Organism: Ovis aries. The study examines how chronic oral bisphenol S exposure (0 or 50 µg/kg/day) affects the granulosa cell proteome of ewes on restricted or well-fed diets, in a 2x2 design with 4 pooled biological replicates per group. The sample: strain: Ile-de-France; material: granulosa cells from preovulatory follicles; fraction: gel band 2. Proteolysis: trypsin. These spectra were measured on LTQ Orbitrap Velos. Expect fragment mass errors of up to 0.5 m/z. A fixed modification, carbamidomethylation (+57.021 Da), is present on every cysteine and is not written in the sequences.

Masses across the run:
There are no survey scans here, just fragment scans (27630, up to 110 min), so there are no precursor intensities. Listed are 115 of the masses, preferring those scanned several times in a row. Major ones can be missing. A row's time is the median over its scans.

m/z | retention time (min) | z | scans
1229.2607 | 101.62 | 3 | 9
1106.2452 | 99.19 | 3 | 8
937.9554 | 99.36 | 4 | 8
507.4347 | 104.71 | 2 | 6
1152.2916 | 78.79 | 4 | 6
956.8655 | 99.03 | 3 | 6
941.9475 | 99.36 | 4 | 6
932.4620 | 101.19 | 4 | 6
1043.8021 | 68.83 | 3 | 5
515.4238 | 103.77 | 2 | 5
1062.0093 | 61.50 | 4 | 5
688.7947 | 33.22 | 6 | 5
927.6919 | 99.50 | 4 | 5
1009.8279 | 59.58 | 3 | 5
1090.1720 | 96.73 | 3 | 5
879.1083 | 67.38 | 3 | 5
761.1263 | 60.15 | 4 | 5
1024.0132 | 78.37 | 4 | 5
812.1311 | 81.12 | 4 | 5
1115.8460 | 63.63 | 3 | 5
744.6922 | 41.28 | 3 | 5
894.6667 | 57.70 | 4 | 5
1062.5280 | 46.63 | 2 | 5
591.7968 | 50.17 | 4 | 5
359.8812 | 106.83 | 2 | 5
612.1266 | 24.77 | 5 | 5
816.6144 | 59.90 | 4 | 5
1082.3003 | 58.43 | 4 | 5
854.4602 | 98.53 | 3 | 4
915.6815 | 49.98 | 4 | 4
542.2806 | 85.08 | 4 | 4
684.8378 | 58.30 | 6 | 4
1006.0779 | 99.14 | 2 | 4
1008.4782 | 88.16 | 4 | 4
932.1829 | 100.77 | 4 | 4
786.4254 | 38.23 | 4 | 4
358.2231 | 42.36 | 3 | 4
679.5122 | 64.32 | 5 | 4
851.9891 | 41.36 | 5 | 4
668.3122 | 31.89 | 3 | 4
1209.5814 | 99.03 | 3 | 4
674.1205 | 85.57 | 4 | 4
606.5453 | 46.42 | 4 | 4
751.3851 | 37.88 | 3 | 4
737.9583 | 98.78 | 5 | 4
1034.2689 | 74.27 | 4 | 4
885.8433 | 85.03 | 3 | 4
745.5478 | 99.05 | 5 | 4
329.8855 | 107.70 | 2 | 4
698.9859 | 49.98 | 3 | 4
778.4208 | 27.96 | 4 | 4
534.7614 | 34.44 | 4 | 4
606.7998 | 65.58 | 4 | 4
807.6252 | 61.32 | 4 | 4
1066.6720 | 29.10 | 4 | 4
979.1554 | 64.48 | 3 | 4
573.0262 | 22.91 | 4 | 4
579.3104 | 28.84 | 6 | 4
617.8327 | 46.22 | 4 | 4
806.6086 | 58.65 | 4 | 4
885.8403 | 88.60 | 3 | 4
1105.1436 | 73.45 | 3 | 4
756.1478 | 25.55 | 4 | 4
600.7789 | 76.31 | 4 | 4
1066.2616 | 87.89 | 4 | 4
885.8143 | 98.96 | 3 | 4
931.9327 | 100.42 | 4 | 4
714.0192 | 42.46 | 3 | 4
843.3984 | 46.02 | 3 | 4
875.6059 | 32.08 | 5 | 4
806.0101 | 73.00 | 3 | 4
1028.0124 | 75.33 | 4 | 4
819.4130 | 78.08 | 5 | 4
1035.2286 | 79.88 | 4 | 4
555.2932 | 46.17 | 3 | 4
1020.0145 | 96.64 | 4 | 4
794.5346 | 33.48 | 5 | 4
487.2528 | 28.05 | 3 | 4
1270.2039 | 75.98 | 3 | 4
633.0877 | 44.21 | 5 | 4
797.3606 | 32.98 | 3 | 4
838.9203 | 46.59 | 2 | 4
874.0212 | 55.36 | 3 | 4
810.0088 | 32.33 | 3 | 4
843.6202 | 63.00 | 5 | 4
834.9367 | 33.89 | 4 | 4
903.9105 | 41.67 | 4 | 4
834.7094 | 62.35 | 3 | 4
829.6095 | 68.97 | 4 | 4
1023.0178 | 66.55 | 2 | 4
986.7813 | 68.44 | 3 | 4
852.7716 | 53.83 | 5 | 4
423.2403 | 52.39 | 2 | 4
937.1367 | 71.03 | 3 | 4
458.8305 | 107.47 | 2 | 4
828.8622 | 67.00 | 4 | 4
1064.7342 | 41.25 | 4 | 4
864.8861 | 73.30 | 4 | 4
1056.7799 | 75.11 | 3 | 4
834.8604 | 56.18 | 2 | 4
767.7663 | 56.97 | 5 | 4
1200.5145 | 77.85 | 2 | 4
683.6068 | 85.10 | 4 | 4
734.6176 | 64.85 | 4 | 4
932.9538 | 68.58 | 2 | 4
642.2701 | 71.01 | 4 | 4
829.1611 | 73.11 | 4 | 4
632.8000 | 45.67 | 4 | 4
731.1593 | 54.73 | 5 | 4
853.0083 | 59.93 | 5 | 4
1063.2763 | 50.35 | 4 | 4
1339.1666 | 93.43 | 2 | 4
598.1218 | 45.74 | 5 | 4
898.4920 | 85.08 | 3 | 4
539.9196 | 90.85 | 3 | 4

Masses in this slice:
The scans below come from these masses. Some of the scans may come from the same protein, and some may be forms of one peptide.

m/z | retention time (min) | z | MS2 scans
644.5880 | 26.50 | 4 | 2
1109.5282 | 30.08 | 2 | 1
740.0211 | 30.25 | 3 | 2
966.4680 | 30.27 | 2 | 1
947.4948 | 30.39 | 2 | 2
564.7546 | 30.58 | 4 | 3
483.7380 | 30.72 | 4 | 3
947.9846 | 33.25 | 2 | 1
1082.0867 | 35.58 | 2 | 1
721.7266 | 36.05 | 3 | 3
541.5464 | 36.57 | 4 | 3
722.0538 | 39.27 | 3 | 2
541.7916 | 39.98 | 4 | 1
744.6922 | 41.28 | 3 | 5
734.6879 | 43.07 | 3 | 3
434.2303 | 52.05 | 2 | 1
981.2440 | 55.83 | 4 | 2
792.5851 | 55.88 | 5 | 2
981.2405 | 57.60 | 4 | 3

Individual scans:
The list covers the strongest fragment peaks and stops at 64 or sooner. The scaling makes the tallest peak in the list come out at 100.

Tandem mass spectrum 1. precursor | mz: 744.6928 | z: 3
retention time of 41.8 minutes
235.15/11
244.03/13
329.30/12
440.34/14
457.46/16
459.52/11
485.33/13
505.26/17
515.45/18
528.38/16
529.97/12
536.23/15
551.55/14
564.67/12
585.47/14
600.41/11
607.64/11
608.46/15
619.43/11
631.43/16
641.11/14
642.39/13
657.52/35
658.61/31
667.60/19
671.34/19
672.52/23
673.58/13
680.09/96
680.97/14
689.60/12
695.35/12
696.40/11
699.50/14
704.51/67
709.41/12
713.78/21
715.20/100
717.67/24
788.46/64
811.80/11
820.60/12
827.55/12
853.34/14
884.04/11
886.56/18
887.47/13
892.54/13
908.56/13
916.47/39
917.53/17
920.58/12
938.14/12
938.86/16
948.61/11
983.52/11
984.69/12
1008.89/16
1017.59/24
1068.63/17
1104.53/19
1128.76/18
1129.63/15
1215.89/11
Fragment assignments:
y5+: 788.46
y6+ +Q: 916.47
y7+ +T: 1017.59
y8+ +S: 1104.53
b3+ +SKI: 329.30
b4+ +Q: 457.46
b5+ +K: 585.47
b7+ +LE: 827.55
b9++ +SD: 515.45
b10+ +V: 1128.76
b11+ +S: 1215.89
b11++: 608.46
b4-NH3+: 440.34
y6+ iso1: 917.53
b10+ iso1: 1129.63
Likeliest peptide: SKIQKLESDVSTQM(ox)E(me)YCR (80%); else SKIQKLESDVSTQM(ox)EYCR(me) (10%)
The doubt is over which residue is modified.
Protein: Fibrinogen beta chain (JEQ12_007054, A0A836CUX2)

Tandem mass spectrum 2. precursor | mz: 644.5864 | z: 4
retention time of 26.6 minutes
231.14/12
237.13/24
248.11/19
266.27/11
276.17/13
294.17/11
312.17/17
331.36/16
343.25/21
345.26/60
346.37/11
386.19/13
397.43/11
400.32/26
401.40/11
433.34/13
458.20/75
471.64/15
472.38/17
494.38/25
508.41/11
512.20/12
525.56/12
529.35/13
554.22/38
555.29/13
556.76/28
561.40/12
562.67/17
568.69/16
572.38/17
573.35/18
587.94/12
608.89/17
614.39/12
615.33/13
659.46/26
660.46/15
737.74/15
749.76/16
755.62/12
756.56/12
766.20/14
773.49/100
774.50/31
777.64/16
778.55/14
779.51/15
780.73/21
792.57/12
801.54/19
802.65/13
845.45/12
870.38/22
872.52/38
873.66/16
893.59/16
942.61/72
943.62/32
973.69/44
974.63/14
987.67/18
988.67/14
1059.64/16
Fragment assignments:
y2+ +TK: 248.11
y3+ +P: 345.26
y4+ +I: 458.20
y5+ +N: 572.38
y6+ +S: 659.46
y7+ +N: 773.49
y8+ +V: 872.52
y9+ +T: 973.69
b3+ +SSH: 312.17
b5+ +LE: 554.22
b18++: 1059.64
y2-NH3+: 231.14
b3-H2O+: 294.17
b5+ iso1: 555.29
y6+ iso1: 660.46
y7+ iso1: 774.50
y8+ iso1: 873.66
y9+ iso1: 974.63
Likeliest peptide: SSHLEKHQLYIHETVNSNIPTK (99%)
Protein: Fibrinogen beta chain (JEQ12_007054, A0A836CUX2)

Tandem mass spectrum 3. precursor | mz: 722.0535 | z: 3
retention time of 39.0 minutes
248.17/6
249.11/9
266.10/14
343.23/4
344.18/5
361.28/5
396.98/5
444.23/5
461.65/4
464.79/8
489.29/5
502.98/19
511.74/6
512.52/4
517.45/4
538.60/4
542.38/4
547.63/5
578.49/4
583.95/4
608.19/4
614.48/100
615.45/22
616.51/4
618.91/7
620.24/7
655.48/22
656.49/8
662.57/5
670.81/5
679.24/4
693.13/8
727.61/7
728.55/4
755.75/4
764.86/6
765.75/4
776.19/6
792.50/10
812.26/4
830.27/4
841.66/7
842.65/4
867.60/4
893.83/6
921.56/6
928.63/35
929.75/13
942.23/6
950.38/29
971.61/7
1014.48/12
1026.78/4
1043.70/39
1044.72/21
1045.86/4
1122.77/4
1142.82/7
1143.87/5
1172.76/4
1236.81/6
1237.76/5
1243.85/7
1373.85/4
Fragment assignments:
y4+: 517.45
y5+ +P: 614.48
y6+ +I: 727.61
y7+ +N: 841.66
y8+ +S: 928.63
y9+ +N(deam): 1043.70
y10+ +V: 1142.82
y11+ +T: 1243.85
y13++ +HE: 755.75
y14++ +I: 812.26
y15++ +Y: 893.83
y16++ +L: 950.38
y17++ +Q: 1014.48
b2+ +HQ: 266.10
b4+ +LY: 542.38
b5+ +I: 655.48
b6+ +H: 792.50
b7+ +E: 921.56
b10+ +TVN(deam): 1236.81
b10++: 618.91
b11++ +S: 662.57
b13++ +NI: 776.19
b2-NH3+: 249.11
b3-H2O+: 361.28
b8-H2O++: 502.98
y5+ iso1: 615.45
b5+ iso1: 656.49
y6+ iso1: 728.55
y7+ iso1: 842.65
y8+ iso1: 929.75
y9+ iso1: 1044.72
y10+ iso1: 1143.87
b10+ iso1: 1237.76
Likeliest peptide: HQLYIHETVN(deam)SNIPTKLR (99%)
Protein: Fibrinogen beta chain (JEQ12_007054, A0A836CUX2)

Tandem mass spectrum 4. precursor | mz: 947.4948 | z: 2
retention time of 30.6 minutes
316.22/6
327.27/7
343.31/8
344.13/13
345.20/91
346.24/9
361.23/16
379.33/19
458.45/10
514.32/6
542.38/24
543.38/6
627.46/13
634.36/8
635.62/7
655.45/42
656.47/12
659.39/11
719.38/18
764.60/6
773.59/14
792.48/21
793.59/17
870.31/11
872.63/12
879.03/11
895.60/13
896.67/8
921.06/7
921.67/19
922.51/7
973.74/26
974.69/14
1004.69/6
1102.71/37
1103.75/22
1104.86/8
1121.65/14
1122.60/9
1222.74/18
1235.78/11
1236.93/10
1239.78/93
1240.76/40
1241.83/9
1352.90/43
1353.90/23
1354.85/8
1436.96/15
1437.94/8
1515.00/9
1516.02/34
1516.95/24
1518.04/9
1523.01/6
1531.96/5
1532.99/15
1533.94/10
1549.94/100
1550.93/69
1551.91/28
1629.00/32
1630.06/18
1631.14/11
Against scan 2, this peptide measures about 681.34 Da lighter. The peaks in common include that scan's y3+, y4+, y6+, y7+, y8+ and y9+.
Fragment assignments:
y3+ +PTK: 345.20
y4+ +I: 458.45
y6+ +SN: 659.39
y7+ +N: 773.59
y8+ +V: 872.63
y9+ +T: 973.74
y10+ +E: 1102.71
y11+ +H: 1239.78
y12+ +I: 1352.90
y13+ +Y: 1516.02
y14+ +L: 1629.00
y15++ +Q: 879.03
b3+ +HQL: 379.33
b4+ +Y: 542.38
b5+ +I: 655.45
b6+ +H: 792.48
b7+ +E: 921.67
b9+ +TV: 1121.65
b10+ +N: 1235.78
b12+ +SN: 1436.96
b13+ +I: 1549.94
y3-H2O+: 327.27
y11-NH3+: 1222.74
b8-H2O+: 1004.69
b13-H2O+: 1531.96
a4+: 514.32
a5+: 627.46
a6+: 764.60
b4+ iso1: 543.38
b5+ iso1: 656.47
b7+ iso1: 922.51
y9+ iso1: 974.69
y10+ iso1: 1103.75
b9+ iso1: 1122.60
b10+ iso1: 1236.93
y11+ iso1: 1240.76
y12+ iso1: 1353.90
b12+ iso1: 1437.94
y13+ iso1: 1516.95
b13+ iso1: 1550.93
y14+ iso1: 1630.06
Likeliest peptide: HQLYIHETVNSNIPTK (99%)
Protein: Fibrinogen beta chain (JEQ12_007054, A0A836CUX2)

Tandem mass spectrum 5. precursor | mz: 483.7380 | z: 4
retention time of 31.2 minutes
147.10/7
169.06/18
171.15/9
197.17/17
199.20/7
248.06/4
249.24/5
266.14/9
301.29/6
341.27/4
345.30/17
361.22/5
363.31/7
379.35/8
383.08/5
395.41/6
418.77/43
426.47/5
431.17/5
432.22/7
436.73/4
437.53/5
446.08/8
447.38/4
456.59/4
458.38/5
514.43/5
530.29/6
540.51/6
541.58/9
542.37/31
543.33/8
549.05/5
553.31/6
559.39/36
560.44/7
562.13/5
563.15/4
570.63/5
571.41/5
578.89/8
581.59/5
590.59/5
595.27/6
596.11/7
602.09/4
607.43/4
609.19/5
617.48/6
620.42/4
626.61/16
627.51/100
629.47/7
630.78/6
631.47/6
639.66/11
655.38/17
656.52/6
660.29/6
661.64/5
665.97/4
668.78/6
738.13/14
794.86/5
Compared with scan 4, this peptide measures about 37.95 Da heavier. Recurring here: that scan's b3+, b4+, b5+, y3+ and y4+.
Fragment assignments:
y1+ +K: 147.10
y3+ +PT: 345.30
y4+ +I: 458.38
y11++: 639.66
b2+ +HQ: 266.14
b3+ +L: 379.35
b4+ +Y: 542.37
b5+ +I: 655.38
b12++: 738.13
b3-H2O+: 361.22
b4+ iso1: 543.33
b5+ iso1: 656.52
Likeliest peptide: HQLYIHETVNSNIPTK, carrying a calcium ion in place of two protons (+37.947 Da) at an undetermined site (90%)
Protein: Fibrinogen beta chain (JEQ12_007054, A0A836CUX2)

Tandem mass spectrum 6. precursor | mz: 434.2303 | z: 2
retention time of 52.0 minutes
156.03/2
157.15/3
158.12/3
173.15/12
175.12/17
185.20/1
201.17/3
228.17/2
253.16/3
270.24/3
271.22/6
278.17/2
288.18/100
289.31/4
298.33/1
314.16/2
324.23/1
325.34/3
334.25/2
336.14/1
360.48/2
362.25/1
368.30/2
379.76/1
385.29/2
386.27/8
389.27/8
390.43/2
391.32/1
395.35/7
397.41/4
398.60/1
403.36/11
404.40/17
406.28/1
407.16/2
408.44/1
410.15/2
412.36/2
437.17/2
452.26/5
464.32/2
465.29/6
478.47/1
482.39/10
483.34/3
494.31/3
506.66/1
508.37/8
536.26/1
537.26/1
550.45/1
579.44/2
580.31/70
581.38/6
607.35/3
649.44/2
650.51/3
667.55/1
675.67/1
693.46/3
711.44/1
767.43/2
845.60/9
Fragment assignments:
y1+ +R: 175.12
y2+ +L: 288.18
y3+ +D: 403.36
b2+ +SI: 201.17
b4+ +LE(na): 465.29
b5+ +D: 580.31
b6+ +L: 693.46
y1-H2O+: 157.15
y1-NH3+: 158.12
y2-H2O+: 270.24
y2-NH3+: 271.22
y3-NH3+: 386.27
a2+: 173.15
b5+ iso1: 581.38
Likeliest peptide: SILEDLR plus a sodium ion in place of a proton (+21.982 Da), site not determined (90%)
Protein: Fibrinogen beta chain (JEQ12_007054, A0A836CUX2)

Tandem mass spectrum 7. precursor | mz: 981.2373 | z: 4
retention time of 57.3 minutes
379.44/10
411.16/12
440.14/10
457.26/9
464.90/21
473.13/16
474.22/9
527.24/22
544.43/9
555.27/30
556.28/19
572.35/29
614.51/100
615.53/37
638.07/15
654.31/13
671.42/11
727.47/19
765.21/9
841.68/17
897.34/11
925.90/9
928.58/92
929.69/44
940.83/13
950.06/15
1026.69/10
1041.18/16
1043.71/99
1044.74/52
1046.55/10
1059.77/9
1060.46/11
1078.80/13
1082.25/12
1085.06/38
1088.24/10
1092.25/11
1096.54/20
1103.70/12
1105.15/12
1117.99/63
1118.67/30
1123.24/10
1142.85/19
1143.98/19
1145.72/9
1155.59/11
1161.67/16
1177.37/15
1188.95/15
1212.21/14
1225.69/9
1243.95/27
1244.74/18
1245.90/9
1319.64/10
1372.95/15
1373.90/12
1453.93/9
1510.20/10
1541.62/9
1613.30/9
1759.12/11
Against scan 3, the neutral mass is about 1757.78 Da heavier. Recurring here: that scan's y5+, y6+, y7+, y8+, y9+, y10+, y11+ and y16++. Moved by the same mass, divided by the ion's charge: that scan's b11++ to 1541.62 (b26++ here).
Fragment assignments:
y5+: 614.51
y6+ +I: 727.47
y7+ +N: 841.68
y8+ +S: 928.58
y8++: 464.90
y9+ +N(deam): 1043.71
y10+ +V: 1142.85
y11+ +T: 1243.95
y12+ +E: 1372.95
y16++: 950.06
y19+++ +KHQ: 765.21
y28+++: 1117.99
y30+++ +NV: 1188.95
b4+: 473.13
b5+ +V: 572.35
b6+ +V: 671.42
b26++: 1541.62
y9-NH3+: 1026.69
b5-NH3+: 555.27
b6-NH3+: 654.31
y5+ iso1: 615.53
y8+ iso1: 929.69
y9+ iso1: 1044.74
y12+ iso1: 1373.90
Likeliest peptide: DNENVVNEYSSHLEKHQLYIHETVN(deam)SNIPTKLR (90%); else DNENVVNEYSSHLEKHQLYIHETVNSN(deam)IPTKLR (5%)
The doubt is over which residue is modified.
Protein: Fibrinogen beta chain (JEQ12_007054, A0A836CUX2)

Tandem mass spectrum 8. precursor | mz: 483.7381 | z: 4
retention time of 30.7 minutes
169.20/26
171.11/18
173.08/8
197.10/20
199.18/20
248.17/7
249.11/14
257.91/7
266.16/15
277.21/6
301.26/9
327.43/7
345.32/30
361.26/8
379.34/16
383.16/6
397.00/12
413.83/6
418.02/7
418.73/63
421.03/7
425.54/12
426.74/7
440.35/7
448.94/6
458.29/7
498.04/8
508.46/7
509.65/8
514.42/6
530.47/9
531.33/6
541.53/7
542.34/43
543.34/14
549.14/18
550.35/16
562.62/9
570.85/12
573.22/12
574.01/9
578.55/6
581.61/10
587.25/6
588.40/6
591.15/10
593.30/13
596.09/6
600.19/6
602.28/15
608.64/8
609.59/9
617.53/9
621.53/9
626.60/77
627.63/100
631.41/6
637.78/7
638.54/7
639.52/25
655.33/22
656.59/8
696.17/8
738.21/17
The same precursor as scan 5. Recurring here: that scan's b2+, b3+, b4+, b5+, b12++, y3+, y4+ and y11++.
Fragment assignments:
y3+ +PTK: 345.32
y4+ +I: 458.29
y10++: 570.85
y11++ +H: 639.52
b2+ +HQ: 266.16
b3+ +L: 379.34
b4+ +Y: 542.34
b5+ +I: 655.33
b6++ +H: 397.00
b12++: 738.21
y4-H2O+: 440.35
b2-NH3+: 249.11
b3-H2O+: 361.26
b4+ iso1: 543.34
Likeliest peptide: HQLYIHETVNSNIPTK with a calcium ion in place of two protons (+37.947 Da); the site is not settled (90%)
Protein: Fibrinogen beta chain (JEQ12_007054, A0A836CUX2)

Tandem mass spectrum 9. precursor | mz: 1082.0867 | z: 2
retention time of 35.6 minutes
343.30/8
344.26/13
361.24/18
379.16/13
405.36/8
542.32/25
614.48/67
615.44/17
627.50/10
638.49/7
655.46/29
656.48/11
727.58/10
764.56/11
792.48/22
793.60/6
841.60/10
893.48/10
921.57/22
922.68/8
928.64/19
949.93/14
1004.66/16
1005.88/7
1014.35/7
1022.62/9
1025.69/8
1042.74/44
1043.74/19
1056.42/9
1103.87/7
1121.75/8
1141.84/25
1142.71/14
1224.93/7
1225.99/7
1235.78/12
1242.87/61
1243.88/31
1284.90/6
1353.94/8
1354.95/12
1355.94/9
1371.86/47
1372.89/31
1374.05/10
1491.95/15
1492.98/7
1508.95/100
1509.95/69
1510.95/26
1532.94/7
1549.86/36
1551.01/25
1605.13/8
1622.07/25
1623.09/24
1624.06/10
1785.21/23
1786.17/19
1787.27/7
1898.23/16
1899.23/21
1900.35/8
Against scan 3, this peptide measures about 0.98 Da lighter. The peaks in common include scan 3's b5+, b6+, b7+, y5+, y6+, y7+, y8+ and y16++.
Fragment assignments:
y5+: 614.48
y6+ +I: 727.58
y7+ +N: 841.60
y8+ +S: 928.64
y9+ +N: 1042.74
y10+ +V: 1141.84
y11+ +T: 1242.87
y12+ +E: 1371.86
y13+ +H: 1508.95
y14+ +I: 1622.07
y15+ +Y: 1785.21
y16+ +L: 1898.23
y16++: 949.93
b4+: 542.32
b5+ +I: 655.46
b6+ +H: 792.48
b7+ +E: 921.57
b8+ +T: 1022.62
b9+ +V: 1121.75
b10+ +N: 1235.78
b13+ +SNI: 1549.86
y9-NH3+: 1025.69
y11-H2O+: 1224.93
y12-H2O+: 1353.94
y13-NH3+: 1491.95
b3-H2O+: 361.24
b5-NH3+: 638.49
b13-NH3+: 1532.94
a5+: 627.50
a6+: 764.56
a7+ or y15++: 893.48
b8-H2O+ or y17-H2O++: 1004.66
y5+ iso1: 615.44
b5+ iso1: 656.48
b6+ iso1: 793.60
b7+ iso1: 922.68
y9+ iso1: 1043.74
y10+ iso1: 1142.71
y11+ iso1: 1243.88
y12+ iso1: 1372.89
y13-NH3+ iso1: 1492.98
y13+ iso1: 1509.95
b13+ iso1: 1551.01
y14+ iso1: 1623.09
y15+ iso1: 1786.17
y16+ iso1: 1899.23
Likeliest peptide: HQLYIHETVNSNIPTKLR (99%)
Protein: Fibrinogen beta chain (JEQ12_007054, A0A836CUX2)

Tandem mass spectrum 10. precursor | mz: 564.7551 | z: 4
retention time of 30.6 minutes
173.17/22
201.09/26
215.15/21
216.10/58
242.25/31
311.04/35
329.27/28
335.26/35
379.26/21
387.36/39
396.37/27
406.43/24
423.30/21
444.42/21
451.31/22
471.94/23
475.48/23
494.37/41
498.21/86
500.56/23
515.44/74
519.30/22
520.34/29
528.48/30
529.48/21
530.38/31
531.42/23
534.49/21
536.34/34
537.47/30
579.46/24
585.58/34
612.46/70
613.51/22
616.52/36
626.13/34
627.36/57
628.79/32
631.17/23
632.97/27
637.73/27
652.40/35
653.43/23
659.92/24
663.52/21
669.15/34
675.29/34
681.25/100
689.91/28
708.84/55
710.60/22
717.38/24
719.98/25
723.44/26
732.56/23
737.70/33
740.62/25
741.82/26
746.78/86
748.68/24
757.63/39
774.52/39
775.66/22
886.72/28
Fragment assignments:
y2+ +CR: 335.26
y3+ +Y: 498.21
y4+ +E: 627.36
y5+ +M(ox): 774.52
y16+++: 681.25
b2+ +SK: 216.10
b3+ +I: 329.27
b5+ +QK: 585.58
b9++: 534.49
b13++: 741.82
y5+ iso1: 775.66
Likeliest peptide: SKIQKLESDVSTQM(ox)EYCR and a calcium ion in place of two protons (+37.947 Da), position not fixed by the fragments (90%)
Protein: Fibrinogen beta chain (JEQ12_007054, A0A836CUX2)

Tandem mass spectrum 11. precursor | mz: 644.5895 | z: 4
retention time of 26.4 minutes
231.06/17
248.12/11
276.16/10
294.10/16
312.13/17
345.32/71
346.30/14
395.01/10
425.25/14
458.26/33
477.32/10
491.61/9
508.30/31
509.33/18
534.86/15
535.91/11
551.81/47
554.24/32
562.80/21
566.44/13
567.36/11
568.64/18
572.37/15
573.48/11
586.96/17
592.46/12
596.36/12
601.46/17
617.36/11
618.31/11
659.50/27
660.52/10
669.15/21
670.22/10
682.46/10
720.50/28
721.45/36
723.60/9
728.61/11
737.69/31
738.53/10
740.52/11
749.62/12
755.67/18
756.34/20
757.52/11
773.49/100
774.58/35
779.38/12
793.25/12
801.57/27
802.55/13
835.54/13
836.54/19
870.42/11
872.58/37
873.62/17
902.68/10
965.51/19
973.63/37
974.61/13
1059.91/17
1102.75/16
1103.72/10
Same precursor as scan 2 and at about the same time. The peaks in common include scan 2's y2+, y3+, y4+, y5+, y6+, y7+, y8+ and y9+.
Fragment assignments:
y2+ +TK: 248.12
y3+ +P: 345.32
y4+ +I: 458.26
y5+ +N: 572.37
y6+ +S: 659.50
y7+ +N: 773.49
y8+ +V: 872.58
y9+ +T: 973.63
y10+ +E: 1102.75
y10++: 551.81
b3+ +SSH: 312.13
b4+ +L: 425.25
b5+ +E: 554.24
b6+ +K: 682.46
b12++: 737.69
b18++: 1059.91
b12-H2O++: 728.61
y6+ iso1: 660.52
y7+ iso1: 774.58
y8+ iso1: 873.62
y9+ iso1: 974.61
y10+ iso1: 1103.72
Likeliest peptide: SSHLEKHQLYIHETVNSNIPTK (99%)
Protein: Fibrinogen beta chain (JEQ12_007054, A0A836CUX2)

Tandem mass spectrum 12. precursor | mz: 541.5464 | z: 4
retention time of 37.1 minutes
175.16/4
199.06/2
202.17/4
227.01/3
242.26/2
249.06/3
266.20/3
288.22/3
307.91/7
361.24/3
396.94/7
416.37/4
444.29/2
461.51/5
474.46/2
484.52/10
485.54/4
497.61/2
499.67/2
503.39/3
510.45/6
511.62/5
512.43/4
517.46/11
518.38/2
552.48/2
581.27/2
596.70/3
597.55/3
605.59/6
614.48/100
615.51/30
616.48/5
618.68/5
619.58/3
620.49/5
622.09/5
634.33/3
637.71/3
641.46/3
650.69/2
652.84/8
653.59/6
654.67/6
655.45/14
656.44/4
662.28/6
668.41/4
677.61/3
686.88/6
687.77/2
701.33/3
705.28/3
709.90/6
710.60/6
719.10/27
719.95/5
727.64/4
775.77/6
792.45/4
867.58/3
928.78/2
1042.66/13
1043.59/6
The same neutral mass as scan 9, at another charge. The peaks in common include scan 9's b5+, b6+, y5+, y6+, y8+ and y9+.
Fragment assignments:
y1+ +R: 175.16
y2+ +L: 288.22
y3+ +K: 416.37
y4+ +T: 517.46
y5+ +P: 614.48
y6+ +I: 727.64
y8+ +SN: 928.78
y9+ +N: 1042.66
y11++ +TV: 622.09
b2+ +HQ: 266.20
b5+ +LYI: 655.45
b6+ +H: 792.45
b12++: 719.10
b3-H2O+: 361.24
y4+ iso1: 518.38
y5+ iso1: 615.51
b5+ iso1: 656.44
y9+ iso1: 1043.59
Likeliest peptide: HQLYIHETVNSNIPTKLR (99%)
Protein: Fibrinogen beta chain (JEQ12_007054, A0A836CUX2)

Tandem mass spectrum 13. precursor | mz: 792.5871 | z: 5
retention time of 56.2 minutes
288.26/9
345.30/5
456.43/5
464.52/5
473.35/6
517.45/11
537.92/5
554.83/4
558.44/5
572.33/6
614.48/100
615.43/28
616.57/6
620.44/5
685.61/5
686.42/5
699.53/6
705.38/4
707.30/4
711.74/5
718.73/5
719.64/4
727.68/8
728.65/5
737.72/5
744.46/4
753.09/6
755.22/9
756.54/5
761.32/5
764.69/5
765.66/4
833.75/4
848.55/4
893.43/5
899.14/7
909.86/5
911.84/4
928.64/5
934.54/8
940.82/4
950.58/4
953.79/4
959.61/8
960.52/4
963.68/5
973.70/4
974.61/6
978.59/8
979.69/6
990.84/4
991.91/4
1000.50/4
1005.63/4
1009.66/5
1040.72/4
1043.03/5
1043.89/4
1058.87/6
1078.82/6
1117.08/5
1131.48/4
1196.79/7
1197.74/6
Fragment assignments:
y2+ +LR: 288.26
y4+ +TK: 517.45
y5+ +P: 614.48
y6+ +I: 727.68
y8+ +SN: 928.64
y13++: 755.22
b4+: 473.35
b5+ +V: 572.33
y5+ iso1: 615.43
Likeliest peptide: DNENVVNEYSSHLEKHQLYIHETVNSNIPTKLR plus a potassium ion in place of a proton (+37.956 Da), site not determined (40%)
Protein: Fibrinogen beta chain (JEQ12_007054, A0A836CUX2), if the peptide is right

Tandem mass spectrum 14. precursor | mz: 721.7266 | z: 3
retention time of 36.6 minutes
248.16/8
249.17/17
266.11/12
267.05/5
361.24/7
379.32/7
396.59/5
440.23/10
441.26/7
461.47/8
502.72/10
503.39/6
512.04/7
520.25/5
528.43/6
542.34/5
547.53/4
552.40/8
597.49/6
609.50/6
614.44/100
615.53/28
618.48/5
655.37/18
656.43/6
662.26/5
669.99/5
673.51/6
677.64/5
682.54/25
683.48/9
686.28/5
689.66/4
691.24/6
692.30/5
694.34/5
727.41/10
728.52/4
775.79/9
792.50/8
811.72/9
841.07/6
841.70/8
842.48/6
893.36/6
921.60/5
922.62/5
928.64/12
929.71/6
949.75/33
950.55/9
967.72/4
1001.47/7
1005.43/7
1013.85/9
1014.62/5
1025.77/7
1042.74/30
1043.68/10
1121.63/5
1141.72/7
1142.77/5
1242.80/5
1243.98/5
Same neutral mass as scan 9, in a different charge state. Shared peaks include scan 9's y5+, y6+, y7+, y8+, y9+, y10+, y11+ and y16++.
Fragment assignments:
y5+: 614.44
y6+ +I: 727.41
y7+ +N: 841.70
y8+ +S: 928.64
y9+ +N: 1042.74
y10+ +V: 1141.72
y11+ +T: 1242.80
y14++ +IHE: 811.72
y16++ +LY: 949.75
y17++ +Q: 1013.85
b2+ +HQ: 266.11
b3+ +L: 379.32
b4+ +Y: 542.34
b5+ +I: 655.37
b6+ +H: 792.50
b7+ +E: 921.60
b7++: 461.47
b9+ +TV: 1121.63
b10++ +N: 618.48
b13++ +SNI: 775.79
y5-NH3+: 597.49
b2-H2O+: 248.16
b2-NH3+: 249.17
b3-H2O+: 361.24
b9-H2O++: 552.40
y5+ iso1: 615.53
b5+ iso1: 656.43
y6+ iso1: 728.52
y8+ iso1: 929.71
y9+ iso1: 1043.68
y10+ iso1: 1142.77
y11+ iso1: 1243.98
Likeliest peptide: HQLYIHETVNSNIPTKLR (99%)
Protein: Fibrinogen beta chain (JEQ12_007054, A0A836CUX2)

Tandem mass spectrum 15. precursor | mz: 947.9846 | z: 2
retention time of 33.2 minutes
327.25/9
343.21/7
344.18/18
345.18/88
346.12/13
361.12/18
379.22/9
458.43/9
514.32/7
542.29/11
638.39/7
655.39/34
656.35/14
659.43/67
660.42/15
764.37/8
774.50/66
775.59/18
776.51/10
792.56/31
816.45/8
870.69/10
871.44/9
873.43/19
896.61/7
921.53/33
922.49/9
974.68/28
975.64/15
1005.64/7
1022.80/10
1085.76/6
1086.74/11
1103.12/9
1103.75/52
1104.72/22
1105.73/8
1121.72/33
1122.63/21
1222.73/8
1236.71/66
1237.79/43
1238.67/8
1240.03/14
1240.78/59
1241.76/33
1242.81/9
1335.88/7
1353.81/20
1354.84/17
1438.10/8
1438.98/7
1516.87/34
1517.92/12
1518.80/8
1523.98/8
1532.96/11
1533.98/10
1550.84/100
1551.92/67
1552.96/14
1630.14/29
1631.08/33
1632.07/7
Compared with scan 4, this peptide measures about 0.98 Da heavier. Recurring here: that scan's b4+, b5+, b6+, b7+, b9+, y3+, y4+ and y6+.
Fragment assignments:
y3+ +PTK: 345.18
y4+ +I: 458.43
y6+ +SN: 659.43
y7+ +N(deam): 774.50
y8+ +V: 873.43
y9+ +T: 974.68
y10+ +E: 1103.75
y11+ +H: 1240.78
y12+ +I: 1353.81
y13+ +Y: 1516.87
y14+ +L: 1630.14
b3+ +HQL: 379.22
b4+ +Y: 542.29
b5+ +I: 655.39
b6+ +H: 792.56
b7+ +E: 921.53
b8+ +T: 1022.80
b9+ +V: 1121.72
b10+ +N(deam): 1236.71
b13+ +SNI: 1550.84
y3-H2O+: 327.25
y10-H2O+: 1085.76
y11-H2O+: 1222.73
y12-H2O+: 1335.88
y15-H2O++: 870.69
b3-H2O+: 361.12
b5-NH3+: 638.39
b8-NH3+: 1005.64
b13-H2O+: 1532.96
a4+: 514.32
a6+: 764.37
b5+ iso1: 656.35
y6+ iso1: 660.42
b7+ iso1: 922.49
y9+ iso1: 975.64
b9+ iso1: 1122.63
b10+ iso1: 1237.79
y11+ iso1: 1241.76
y12+ iso1: 1354.84
y13+ iso1: 1517.92
b13-H2O+ iso1: 1533.98
b13+ iso1: 1551.92
y14+ iso1: 1631.08
Likeliest peptide: HQLYIHETVN(deam)SNIPTK (95%)
Protein: Fibrinogen beta chain (JEQ12_007054, A0A836CUX2)

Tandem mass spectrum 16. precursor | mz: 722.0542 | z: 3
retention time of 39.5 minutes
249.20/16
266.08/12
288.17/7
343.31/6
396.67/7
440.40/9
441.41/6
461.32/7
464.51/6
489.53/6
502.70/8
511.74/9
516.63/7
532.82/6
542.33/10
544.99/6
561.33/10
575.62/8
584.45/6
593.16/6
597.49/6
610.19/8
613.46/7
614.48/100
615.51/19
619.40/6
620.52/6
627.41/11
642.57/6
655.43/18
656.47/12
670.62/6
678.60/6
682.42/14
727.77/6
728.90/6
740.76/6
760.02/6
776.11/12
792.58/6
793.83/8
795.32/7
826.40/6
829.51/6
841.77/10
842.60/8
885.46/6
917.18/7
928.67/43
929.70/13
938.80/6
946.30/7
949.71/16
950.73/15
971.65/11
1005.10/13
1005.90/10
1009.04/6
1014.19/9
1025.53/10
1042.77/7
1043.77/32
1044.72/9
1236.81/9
The same precursor as scan 3. The peaks in common include scan 3's b6+, b10+, b13++, y5+, y7+, y8+, y9+ and y17++.
Fragment assignments:
y2+ +LR: 288.17
y5+ +PTK: 614.48
y7+ +NI: 841.77
y8+ +S: 928.67
y9+ +N(deam): 1043.77
y17++: 1014.19
b2+ +HQ: 266.08
b4+ +LY: 542.33
b5+ +I: 655.43
b6+ +H: 792.58
b7++ +E: 461.32
b9++ +TV: 561.33
b10+ +N(deam): 1236.81
b13++ +SNI: 776.11
y5-NH3+: 597.49
y17-H2O++: 1005.10
b2-NH3+: 249.20
a5+: 627.41
b8++ or b13-H2O+++: 511.74
y5+ iso1: 615.51
y8+ iso1: 929.70
y9+ iso1: 1044.72
Likeliest peptide: HQLYIHETVN(deam)SNIPTKLR (80%); else HQLYIHETVNSN(deam)IPTKLR (15%)
The doubt is over which residue is modified.
Protein: Fibrinogen beta chain (JEQ12_007054, A0A836CUX2)

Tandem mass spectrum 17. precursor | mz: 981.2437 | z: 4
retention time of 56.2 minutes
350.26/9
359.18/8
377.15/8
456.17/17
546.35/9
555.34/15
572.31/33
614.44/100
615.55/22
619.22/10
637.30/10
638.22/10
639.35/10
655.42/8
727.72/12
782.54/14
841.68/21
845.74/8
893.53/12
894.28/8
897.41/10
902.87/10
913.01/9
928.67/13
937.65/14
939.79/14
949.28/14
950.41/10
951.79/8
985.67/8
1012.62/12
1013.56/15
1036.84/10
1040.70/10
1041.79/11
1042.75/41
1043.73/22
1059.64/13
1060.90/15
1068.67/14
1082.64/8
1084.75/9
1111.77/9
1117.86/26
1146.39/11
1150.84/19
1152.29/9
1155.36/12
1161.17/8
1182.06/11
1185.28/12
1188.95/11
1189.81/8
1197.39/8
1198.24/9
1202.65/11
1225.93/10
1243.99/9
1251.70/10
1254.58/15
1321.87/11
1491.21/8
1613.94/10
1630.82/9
Fragment assignments:
y5+: 614.44
y6+ +I: 727.72
y7+ +N: 841.68
y8+ +S: 928.67
y9+ +N: 1042.75
y17++: 1013.56
y19++ +KH: 1146.39
b3+ +DNE: 359.18
b5+ +NV: 572.31
b11+: 1251.70
b14+ +HLE: 1630.82
b17++ +KHQ: 1012.62
b19++ +LY: 1150.84
b5-NH3+: 555.34
b20-H2O++: 1198.24
y5+ iso1: 615.55
y9+ iso1: 1043.73
Likeliest peptide: DNENVVNEYSSHLEKHQLYIHETVNSNIPTKLR at M+1 (40%); else DNENVVNEYSSHLEKHQLYIHETVN(deam)SNIPTKLR (40%)
The 1 Da shift has two readings: isotope or deamidation.
Protein: Fibrinogen beta chain (JEQ12_007054, A0A836CUX2), if the peptide is right

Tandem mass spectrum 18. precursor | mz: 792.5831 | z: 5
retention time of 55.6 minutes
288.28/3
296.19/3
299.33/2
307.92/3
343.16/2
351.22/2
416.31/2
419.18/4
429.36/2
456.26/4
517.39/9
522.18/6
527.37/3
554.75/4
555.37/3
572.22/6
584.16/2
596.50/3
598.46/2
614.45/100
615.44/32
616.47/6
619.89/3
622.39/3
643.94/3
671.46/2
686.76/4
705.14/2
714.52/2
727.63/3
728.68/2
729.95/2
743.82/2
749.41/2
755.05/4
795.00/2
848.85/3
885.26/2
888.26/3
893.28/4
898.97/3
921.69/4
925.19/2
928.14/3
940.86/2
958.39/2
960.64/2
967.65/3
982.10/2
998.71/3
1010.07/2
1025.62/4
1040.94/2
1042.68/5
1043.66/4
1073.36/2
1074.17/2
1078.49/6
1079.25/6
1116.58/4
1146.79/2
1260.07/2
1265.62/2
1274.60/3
Fragment assignments:
y2+ +LR: 288.28
y3+ +K: 416.31
y4+ +T: 517.39
y5+ +P: 614.45
y6+ +I: 727.63
y9+ +NSN: 1042.68
b5+: 572.22
b6+ +V: 671.46
y9-NH3+: 1025.62
y5+ iso1: 615.44
y9+ iso1: 1043.66
Likeliest peptide: DNENVVNEYSSHLEKHQLYIHETVNSNIPTKLR, carrying a calcium ion in place of two protons (+37.947 Da) at an undetermined site (40%)
Protein: Fibrinogen beta chain (JEQ12_007054, A0A836CUX2), if the peptide is right

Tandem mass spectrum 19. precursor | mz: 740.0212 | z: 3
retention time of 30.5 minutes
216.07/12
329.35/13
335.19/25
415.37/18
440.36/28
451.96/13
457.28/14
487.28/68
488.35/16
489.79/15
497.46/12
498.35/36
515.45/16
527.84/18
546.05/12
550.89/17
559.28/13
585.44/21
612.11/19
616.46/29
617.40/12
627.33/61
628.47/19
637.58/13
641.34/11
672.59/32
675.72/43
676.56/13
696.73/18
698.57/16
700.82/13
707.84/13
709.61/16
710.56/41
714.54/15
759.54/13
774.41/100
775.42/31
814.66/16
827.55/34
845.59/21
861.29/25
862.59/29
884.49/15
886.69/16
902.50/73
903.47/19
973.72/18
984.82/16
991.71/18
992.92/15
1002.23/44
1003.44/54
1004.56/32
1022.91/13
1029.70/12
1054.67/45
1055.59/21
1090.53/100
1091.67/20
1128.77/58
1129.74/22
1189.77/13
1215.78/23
Relative to scan 10, this peptide measures about 37.95 Da lighter. The peaks in common include that scan's b3+, b5+, y2+, y3+, y4+ and y5+. Moved by the same mass, divided by the ion's charge: that scan's b9++ to 515.45.
Fragment assignments:
y2+ +CR: 335.19
y3+ +Y: 498.35
y4+ +E: 627.33
y5+ +M(ox): 774.41
y6+ +Q: 902.50
y6++: 451.96
y7+ +T: 1003.44
y8+ +S: 1090.53
y8++: 546.05
y11++ +SDV: 696.73
y16++: 1002.23
b3+ +SKI: 329.35
b4+ +Q: 457.28
b5+ +K: 585.44
b6+ +L: 698.57
b7+ +E: 827.55
b9+ +SD: 1029.70
b9++: 515.45
b10+ +V: 1128.77
b11+ +S: 1215.78
b15++: 861.29
b17++ +YC: 1022.91
y6-H2O+: 884.49
b4-NH3+: 440.36
y4+ iso1: 628.47
y5+ iso1: 775.42
y6+ iso1: 903.47
y7+ iso1: 1004.56
y8+ iso1: 1091.67
b10+ iso1: 1129.74
Likeliest peptide: SKIQKLESDVSTQM(ox)EYCR (99%)
Protein: Fibrinogen beta chain (JEQ12_007054, A0A836CUX2)

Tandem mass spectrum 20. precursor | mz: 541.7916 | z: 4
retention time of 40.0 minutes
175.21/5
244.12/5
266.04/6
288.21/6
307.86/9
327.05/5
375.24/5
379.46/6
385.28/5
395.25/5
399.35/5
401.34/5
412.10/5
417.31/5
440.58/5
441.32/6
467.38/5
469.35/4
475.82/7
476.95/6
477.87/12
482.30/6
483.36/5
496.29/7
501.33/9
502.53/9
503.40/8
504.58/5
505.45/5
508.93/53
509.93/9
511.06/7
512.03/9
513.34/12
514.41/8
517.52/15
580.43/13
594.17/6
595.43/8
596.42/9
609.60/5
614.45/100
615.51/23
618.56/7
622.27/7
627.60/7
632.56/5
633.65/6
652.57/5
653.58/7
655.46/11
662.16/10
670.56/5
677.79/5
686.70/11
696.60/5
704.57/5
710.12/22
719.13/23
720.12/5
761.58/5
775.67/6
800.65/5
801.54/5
Same neutral mass as scan 3, at another charge. Shared peaks include that scan's b5+, y4+ and y5+.
Fragment assignments:
y1+ +R: 175.21
y2+ +L: 288.21
y4+ +TK: 517.52
y5+ +P: 614.45
y5++: 307.86
b5+: 655.46
b8++ +HET: 512.03
y9-H2O++: 513.34
y5-H2O+ or y15+++: 596.42
y5+ iso1: 615.51
Likeliest peptide: HQLYIHETVN(deam)SNIPTKLR (55%); else HQLYIHETVNSN(deam)IPTKLR (35%)
The doubt is over which residue is modified.
Protein: Fibrinogen beta chain (JEQ12_007054, A0A836CUX2)

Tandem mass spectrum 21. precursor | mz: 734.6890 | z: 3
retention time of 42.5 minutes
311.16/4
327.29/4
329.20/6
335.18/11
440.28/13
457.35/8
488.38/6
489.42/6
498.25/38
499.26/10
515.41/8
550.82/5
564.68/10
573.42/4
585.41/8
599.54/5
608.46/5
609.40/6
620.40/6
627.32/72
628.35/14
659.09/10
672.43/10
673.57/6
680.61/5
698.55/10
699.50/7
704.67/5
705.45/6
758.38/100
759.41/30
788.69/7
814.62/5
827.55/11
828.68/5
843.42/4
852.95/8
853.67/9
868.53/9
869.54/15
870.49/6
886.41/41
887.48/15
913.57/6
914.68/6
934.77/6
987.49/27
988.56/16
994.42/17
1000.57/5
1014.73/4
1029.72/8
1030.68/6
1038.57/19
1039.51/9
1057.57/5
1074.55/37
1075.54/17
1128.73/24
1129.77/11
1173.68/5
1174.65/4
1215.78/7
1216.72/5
Against scan 19, this peptide measures about 16.00 Da lighter. The peaks in common include that scan's b7+, b9+, b9++, b10+, b11+, y2+, y3+ and y4+. Moved by the same mass, divided by the ion's charge: that scan's b15++ to 852.95, b17++ to 1014.73, y5+ to 758.38, y6+ to 886.41, y7+ to 987.49.
Fragment assignments:
y2+ +CR: 335.18
y3+ +Y: 498.25
y4+ +E: 627.32
y5+ +M: 758.38
y6+ +Q: 886.41
y7+ +T: 987.49
y8+ +S: 1074.55
y9+ +V: 1173.68
y16++: 994.42
b3+ +SKI: 329.20
b4+ +Q: 457.35
b5+ +K: 585.41
b6+ +L: 698.55
b7+ +E: 827.55
b8+ +S: 914.68
b9+ +D: 1029.72
b9++: 515.41
b10+ +V: 1128.73
b11+ +S: 1215.78
b11++: 608.46
b12++ +T: 659.09
b14++ +QM: 788.69
b15++ +E: 852.95
b16++ +Y: 934.77
b17++ +C: 1014.73
y4-H2O+: 609.40
b4-NH3+: 440.28
b6-H2O+: 680.61
y3+ iso1: 499.26
y4+ iso1: 628.35
y5+ iso1: 759.41
b7+ iso1: 828.68
y6+ iso1: 887.48
y7+ iso1: 988.56
y8+ iso1: 1075.54
b10+ iso1: 1129.77
y9+ iso1: 1174.65
b11+ iso1: 1216.72
Likeliest peptide: SKIQKLESDVSTQMEYCR (99%)
Protein: Fibrinogen beta chain (JEQ12_007054, A0A836CUX2)

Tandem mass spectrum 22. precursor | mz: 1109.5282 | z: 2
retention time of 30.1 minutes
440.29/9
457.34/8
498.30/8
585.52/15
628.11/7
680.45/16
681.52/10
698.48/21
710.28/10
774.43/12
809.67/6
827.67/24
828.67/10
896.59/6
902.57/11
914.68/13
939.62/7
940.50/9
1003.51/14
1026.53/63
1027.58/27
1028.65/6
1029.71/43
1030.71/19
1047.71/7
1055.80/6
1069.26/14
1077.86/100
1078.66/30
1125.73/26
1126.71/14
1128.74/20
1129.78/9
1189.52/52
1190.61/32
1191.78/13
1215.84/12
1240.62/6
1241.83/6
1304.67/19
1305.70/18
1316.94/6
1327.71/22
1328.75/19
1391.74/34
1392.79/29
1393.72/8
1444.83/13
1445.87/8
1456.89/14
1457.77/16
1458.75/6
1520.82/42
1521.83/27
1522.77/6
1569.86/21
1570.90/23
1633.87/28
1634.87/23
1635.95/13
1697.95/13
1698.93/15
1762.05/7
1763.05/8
The same neutral mass as scan 19, in a different charge state and at about the same time. Shared peaks include scan 19's b7+, b9+, b10+, b11+, y3+, y5+, y6+ and y7+.
Fragment assignments:
y3+ +YCR: 498.30
y5+ +M(ox)E: 774.43
y6+ +Q: 902.57
y7+ +T: 1003.51
y9+ +VS: 1189.52
y10+ +D: 1304.67
y11+ +S: 1391.74
y12+ +E: 1520.82
y13+ +L: 1633.87
y14+ +K: 1762.05
b4+: 457.34
b5+ +K: 585.52
b6+ +L: 698.48
b7+ +E: 827.67
b8+ +S: 914.68
b9+ +D: 1029.71
b10+ +V: 1128.74
b11+ +S: 1215.84
b12+ +T: 1316.94
b13+ +Q: 1444.83
b4-NH3+: 440.29
b7-H2O+: 809.67
b8-H2O+: 896.59
b7+ iso1: 828.67
b9+ iso1: 1030.71
b10+ iso1: 1129.78
y9+ iso1: 1190.61
y10+ iso1: 1305.70
y11+ iso1: 1392.79
b13+ iso1: 1445.87
y12+ iso1: 1521.83
y13+ iso1: 1634.87
y14+ iso1: 1763.05
Likeliest peptide: SKIQKLESDVSTQM(ox)EYCR (99%)
Protein: Fibrinogen beta chain (JEQ12_007054, A0A836CUX2)

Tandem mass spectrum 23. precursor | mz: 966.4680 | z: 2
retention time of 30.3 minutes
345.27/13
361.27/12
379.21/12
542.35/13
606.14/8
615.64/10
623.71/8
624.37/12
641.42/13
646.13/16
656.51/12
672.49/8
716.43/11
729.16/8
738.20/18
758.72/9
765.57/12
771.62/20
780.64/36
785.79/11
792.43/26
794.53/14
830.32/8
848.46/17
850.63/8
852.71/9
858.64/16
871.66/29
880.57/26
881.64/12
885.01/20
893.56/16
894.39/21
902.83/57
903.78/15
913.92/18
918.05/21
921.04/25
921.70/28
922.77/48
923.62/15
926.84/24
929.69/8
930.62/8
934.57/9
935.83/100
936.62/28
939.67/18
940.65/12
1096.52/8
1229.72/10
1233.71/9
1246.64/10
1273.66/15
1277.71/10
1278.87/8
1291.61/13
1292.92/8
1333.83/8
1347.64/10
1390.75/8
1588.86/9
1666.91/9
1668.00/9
Same neutral mass as scan 5, in a different charge state. Recurring here: that scan's b3+, b4+ and y3+.
Fragment assignments:
y3+ +PTK: 345.27
y11+: 1277.71
y12+ +I: 1390.75
y14+ +LY: 1666.91
b3+ +HQL: 379.21
b4+ +Y: 542.35
b6+ +IH: 792.43
b10+: 1273.66
b13++ +SNI: 794.53
b15++ +PT: 893.56
y6-H2O+: 641.42
b3-H2O+: 361.27
y11+ iso1: 1278.87
y14+ iso1: 1668.00
Likeliest peptide: HQLYIHETVNSNIPTK and a calcium ion in place of two protons (+37.947 Da), position not fixed by the fragments (90%)
Protein: Fibrinogen beta chain (JEQ12_007054, A0A836CUX2)

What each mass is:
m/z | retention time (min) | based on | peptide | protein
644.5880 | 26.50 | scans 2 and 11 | SSHLEKHQLYIHETVNSNIPTK | Fibrinogen beta chain (A0A836CUX2)
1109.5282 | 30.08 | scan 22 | SKIQKLESDVSTQM(ox)EYCR | Fibrinogen beta chain (A0A836CUX2)
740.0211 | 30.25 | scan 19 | SKIQKLESDVSTQM(ox)EYCR | Fibrinogen beta chain (A0A836CUX2)
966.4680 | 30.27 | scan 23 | HQLYIHETVNSNIPTK with a calcium ion in place of two protons (+37.947 Da) (unlocalised) | Fibrinogen beta chain (A0A836CUX2)
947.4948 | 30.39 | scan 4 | HQLYIHETVNSNIPTK | Fibrinogen beta chain (A0A836CUX2)
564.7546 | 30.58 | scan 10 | SKIQKLESDVSTQM(ox)EYCR, carrying a calcium ion in place of two protons (+37.947 Da) at an undetermined site | Fibrinogen beta chain (A0A836CUX2)
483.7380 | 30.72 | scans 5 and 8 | HQLYIHETVNSNIPTK with a calcium ion in place of two protons (+37.947 Da); the site is not settled | Fibrinogen beta chain (A0A836CUX2)
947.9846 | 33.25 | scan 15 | HQLYIHETVN(deam)SNIPTK | Fibrinogen beta chain (A0A836CUX2)
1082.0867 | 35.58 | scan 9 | HQLYIHETVNSNIPTKLR | Fibrinogen beta chain (A0A836CUX2)
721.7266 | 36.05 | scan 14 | HQLYIHETVNSNIPTKLR | Fibrinogen beta chain (A0A836CUX2)
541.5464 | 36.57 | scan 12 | HQLYIHETVNSNIPTKLR | Fibrinogen beta chain (A0A836CUX2)
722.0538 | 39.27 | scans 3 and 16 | HQLYIHETVN(deam)SNIPTKLR | Fibrinogen beta chain (A0A836CUX2)
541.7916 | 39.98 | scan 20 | HQLYIHETVN(deam)SNIPTKLR (site uncertain) | Fibrinogen beta chain (A0A836CUX2)
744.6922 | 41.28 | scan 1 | SKIQKLESDVSTQM(ox)E(me)YCR (site uncertain) | Fibrinogen beta chain (A0A836CUX2)
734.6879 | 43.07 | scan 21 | SKIQKLESDVSTQMEYCR | Fibrinogen beta chain (A0A836CUX2)
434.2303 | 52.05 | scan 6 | SILEDLR with a sodium ion in place of a proton (+21.982 Da) (unlocalised) | Fibrinogen beta chain (A0A836CUX2)
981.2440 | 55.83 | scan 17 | DNENVVNEYSSHLEKHQLYIHETVNSNIPTKLR at M+1 (only a guess) | Fibrinogen beta chain (A0A836CUX2), if the peptide is right
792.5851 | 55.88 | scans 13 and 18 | DNENVVNEYSSHLEKHQLYIHETVNSNIPTKLR plus a calcium ion in place of two protons (+37.947 Da), site not determined (only a guess) | Fibrinogen beta chain (A0A836CUX2), if the peptide is right
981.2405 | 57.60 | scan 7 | DNENVVNEYSSHLEKHQLYIHETVN(deam)SNIPTKLR (site uncertain) | Fibrinogen beta chain (A0A836CUX2)

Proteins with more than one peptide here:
- Scans 1, 2, 3, 4, 5, 6, 7, 8, 9, 10, 11, 12, 14, 15, 16, 19, 20, 21, 22 and 23: 6 peptides of Fibrinogen beta chain (JEQ12_007054, A0A836CUX2). These scans cover residues 167-199 and 203-227 of its 494 residues. Scans 13, 17 and 18 may belong here too.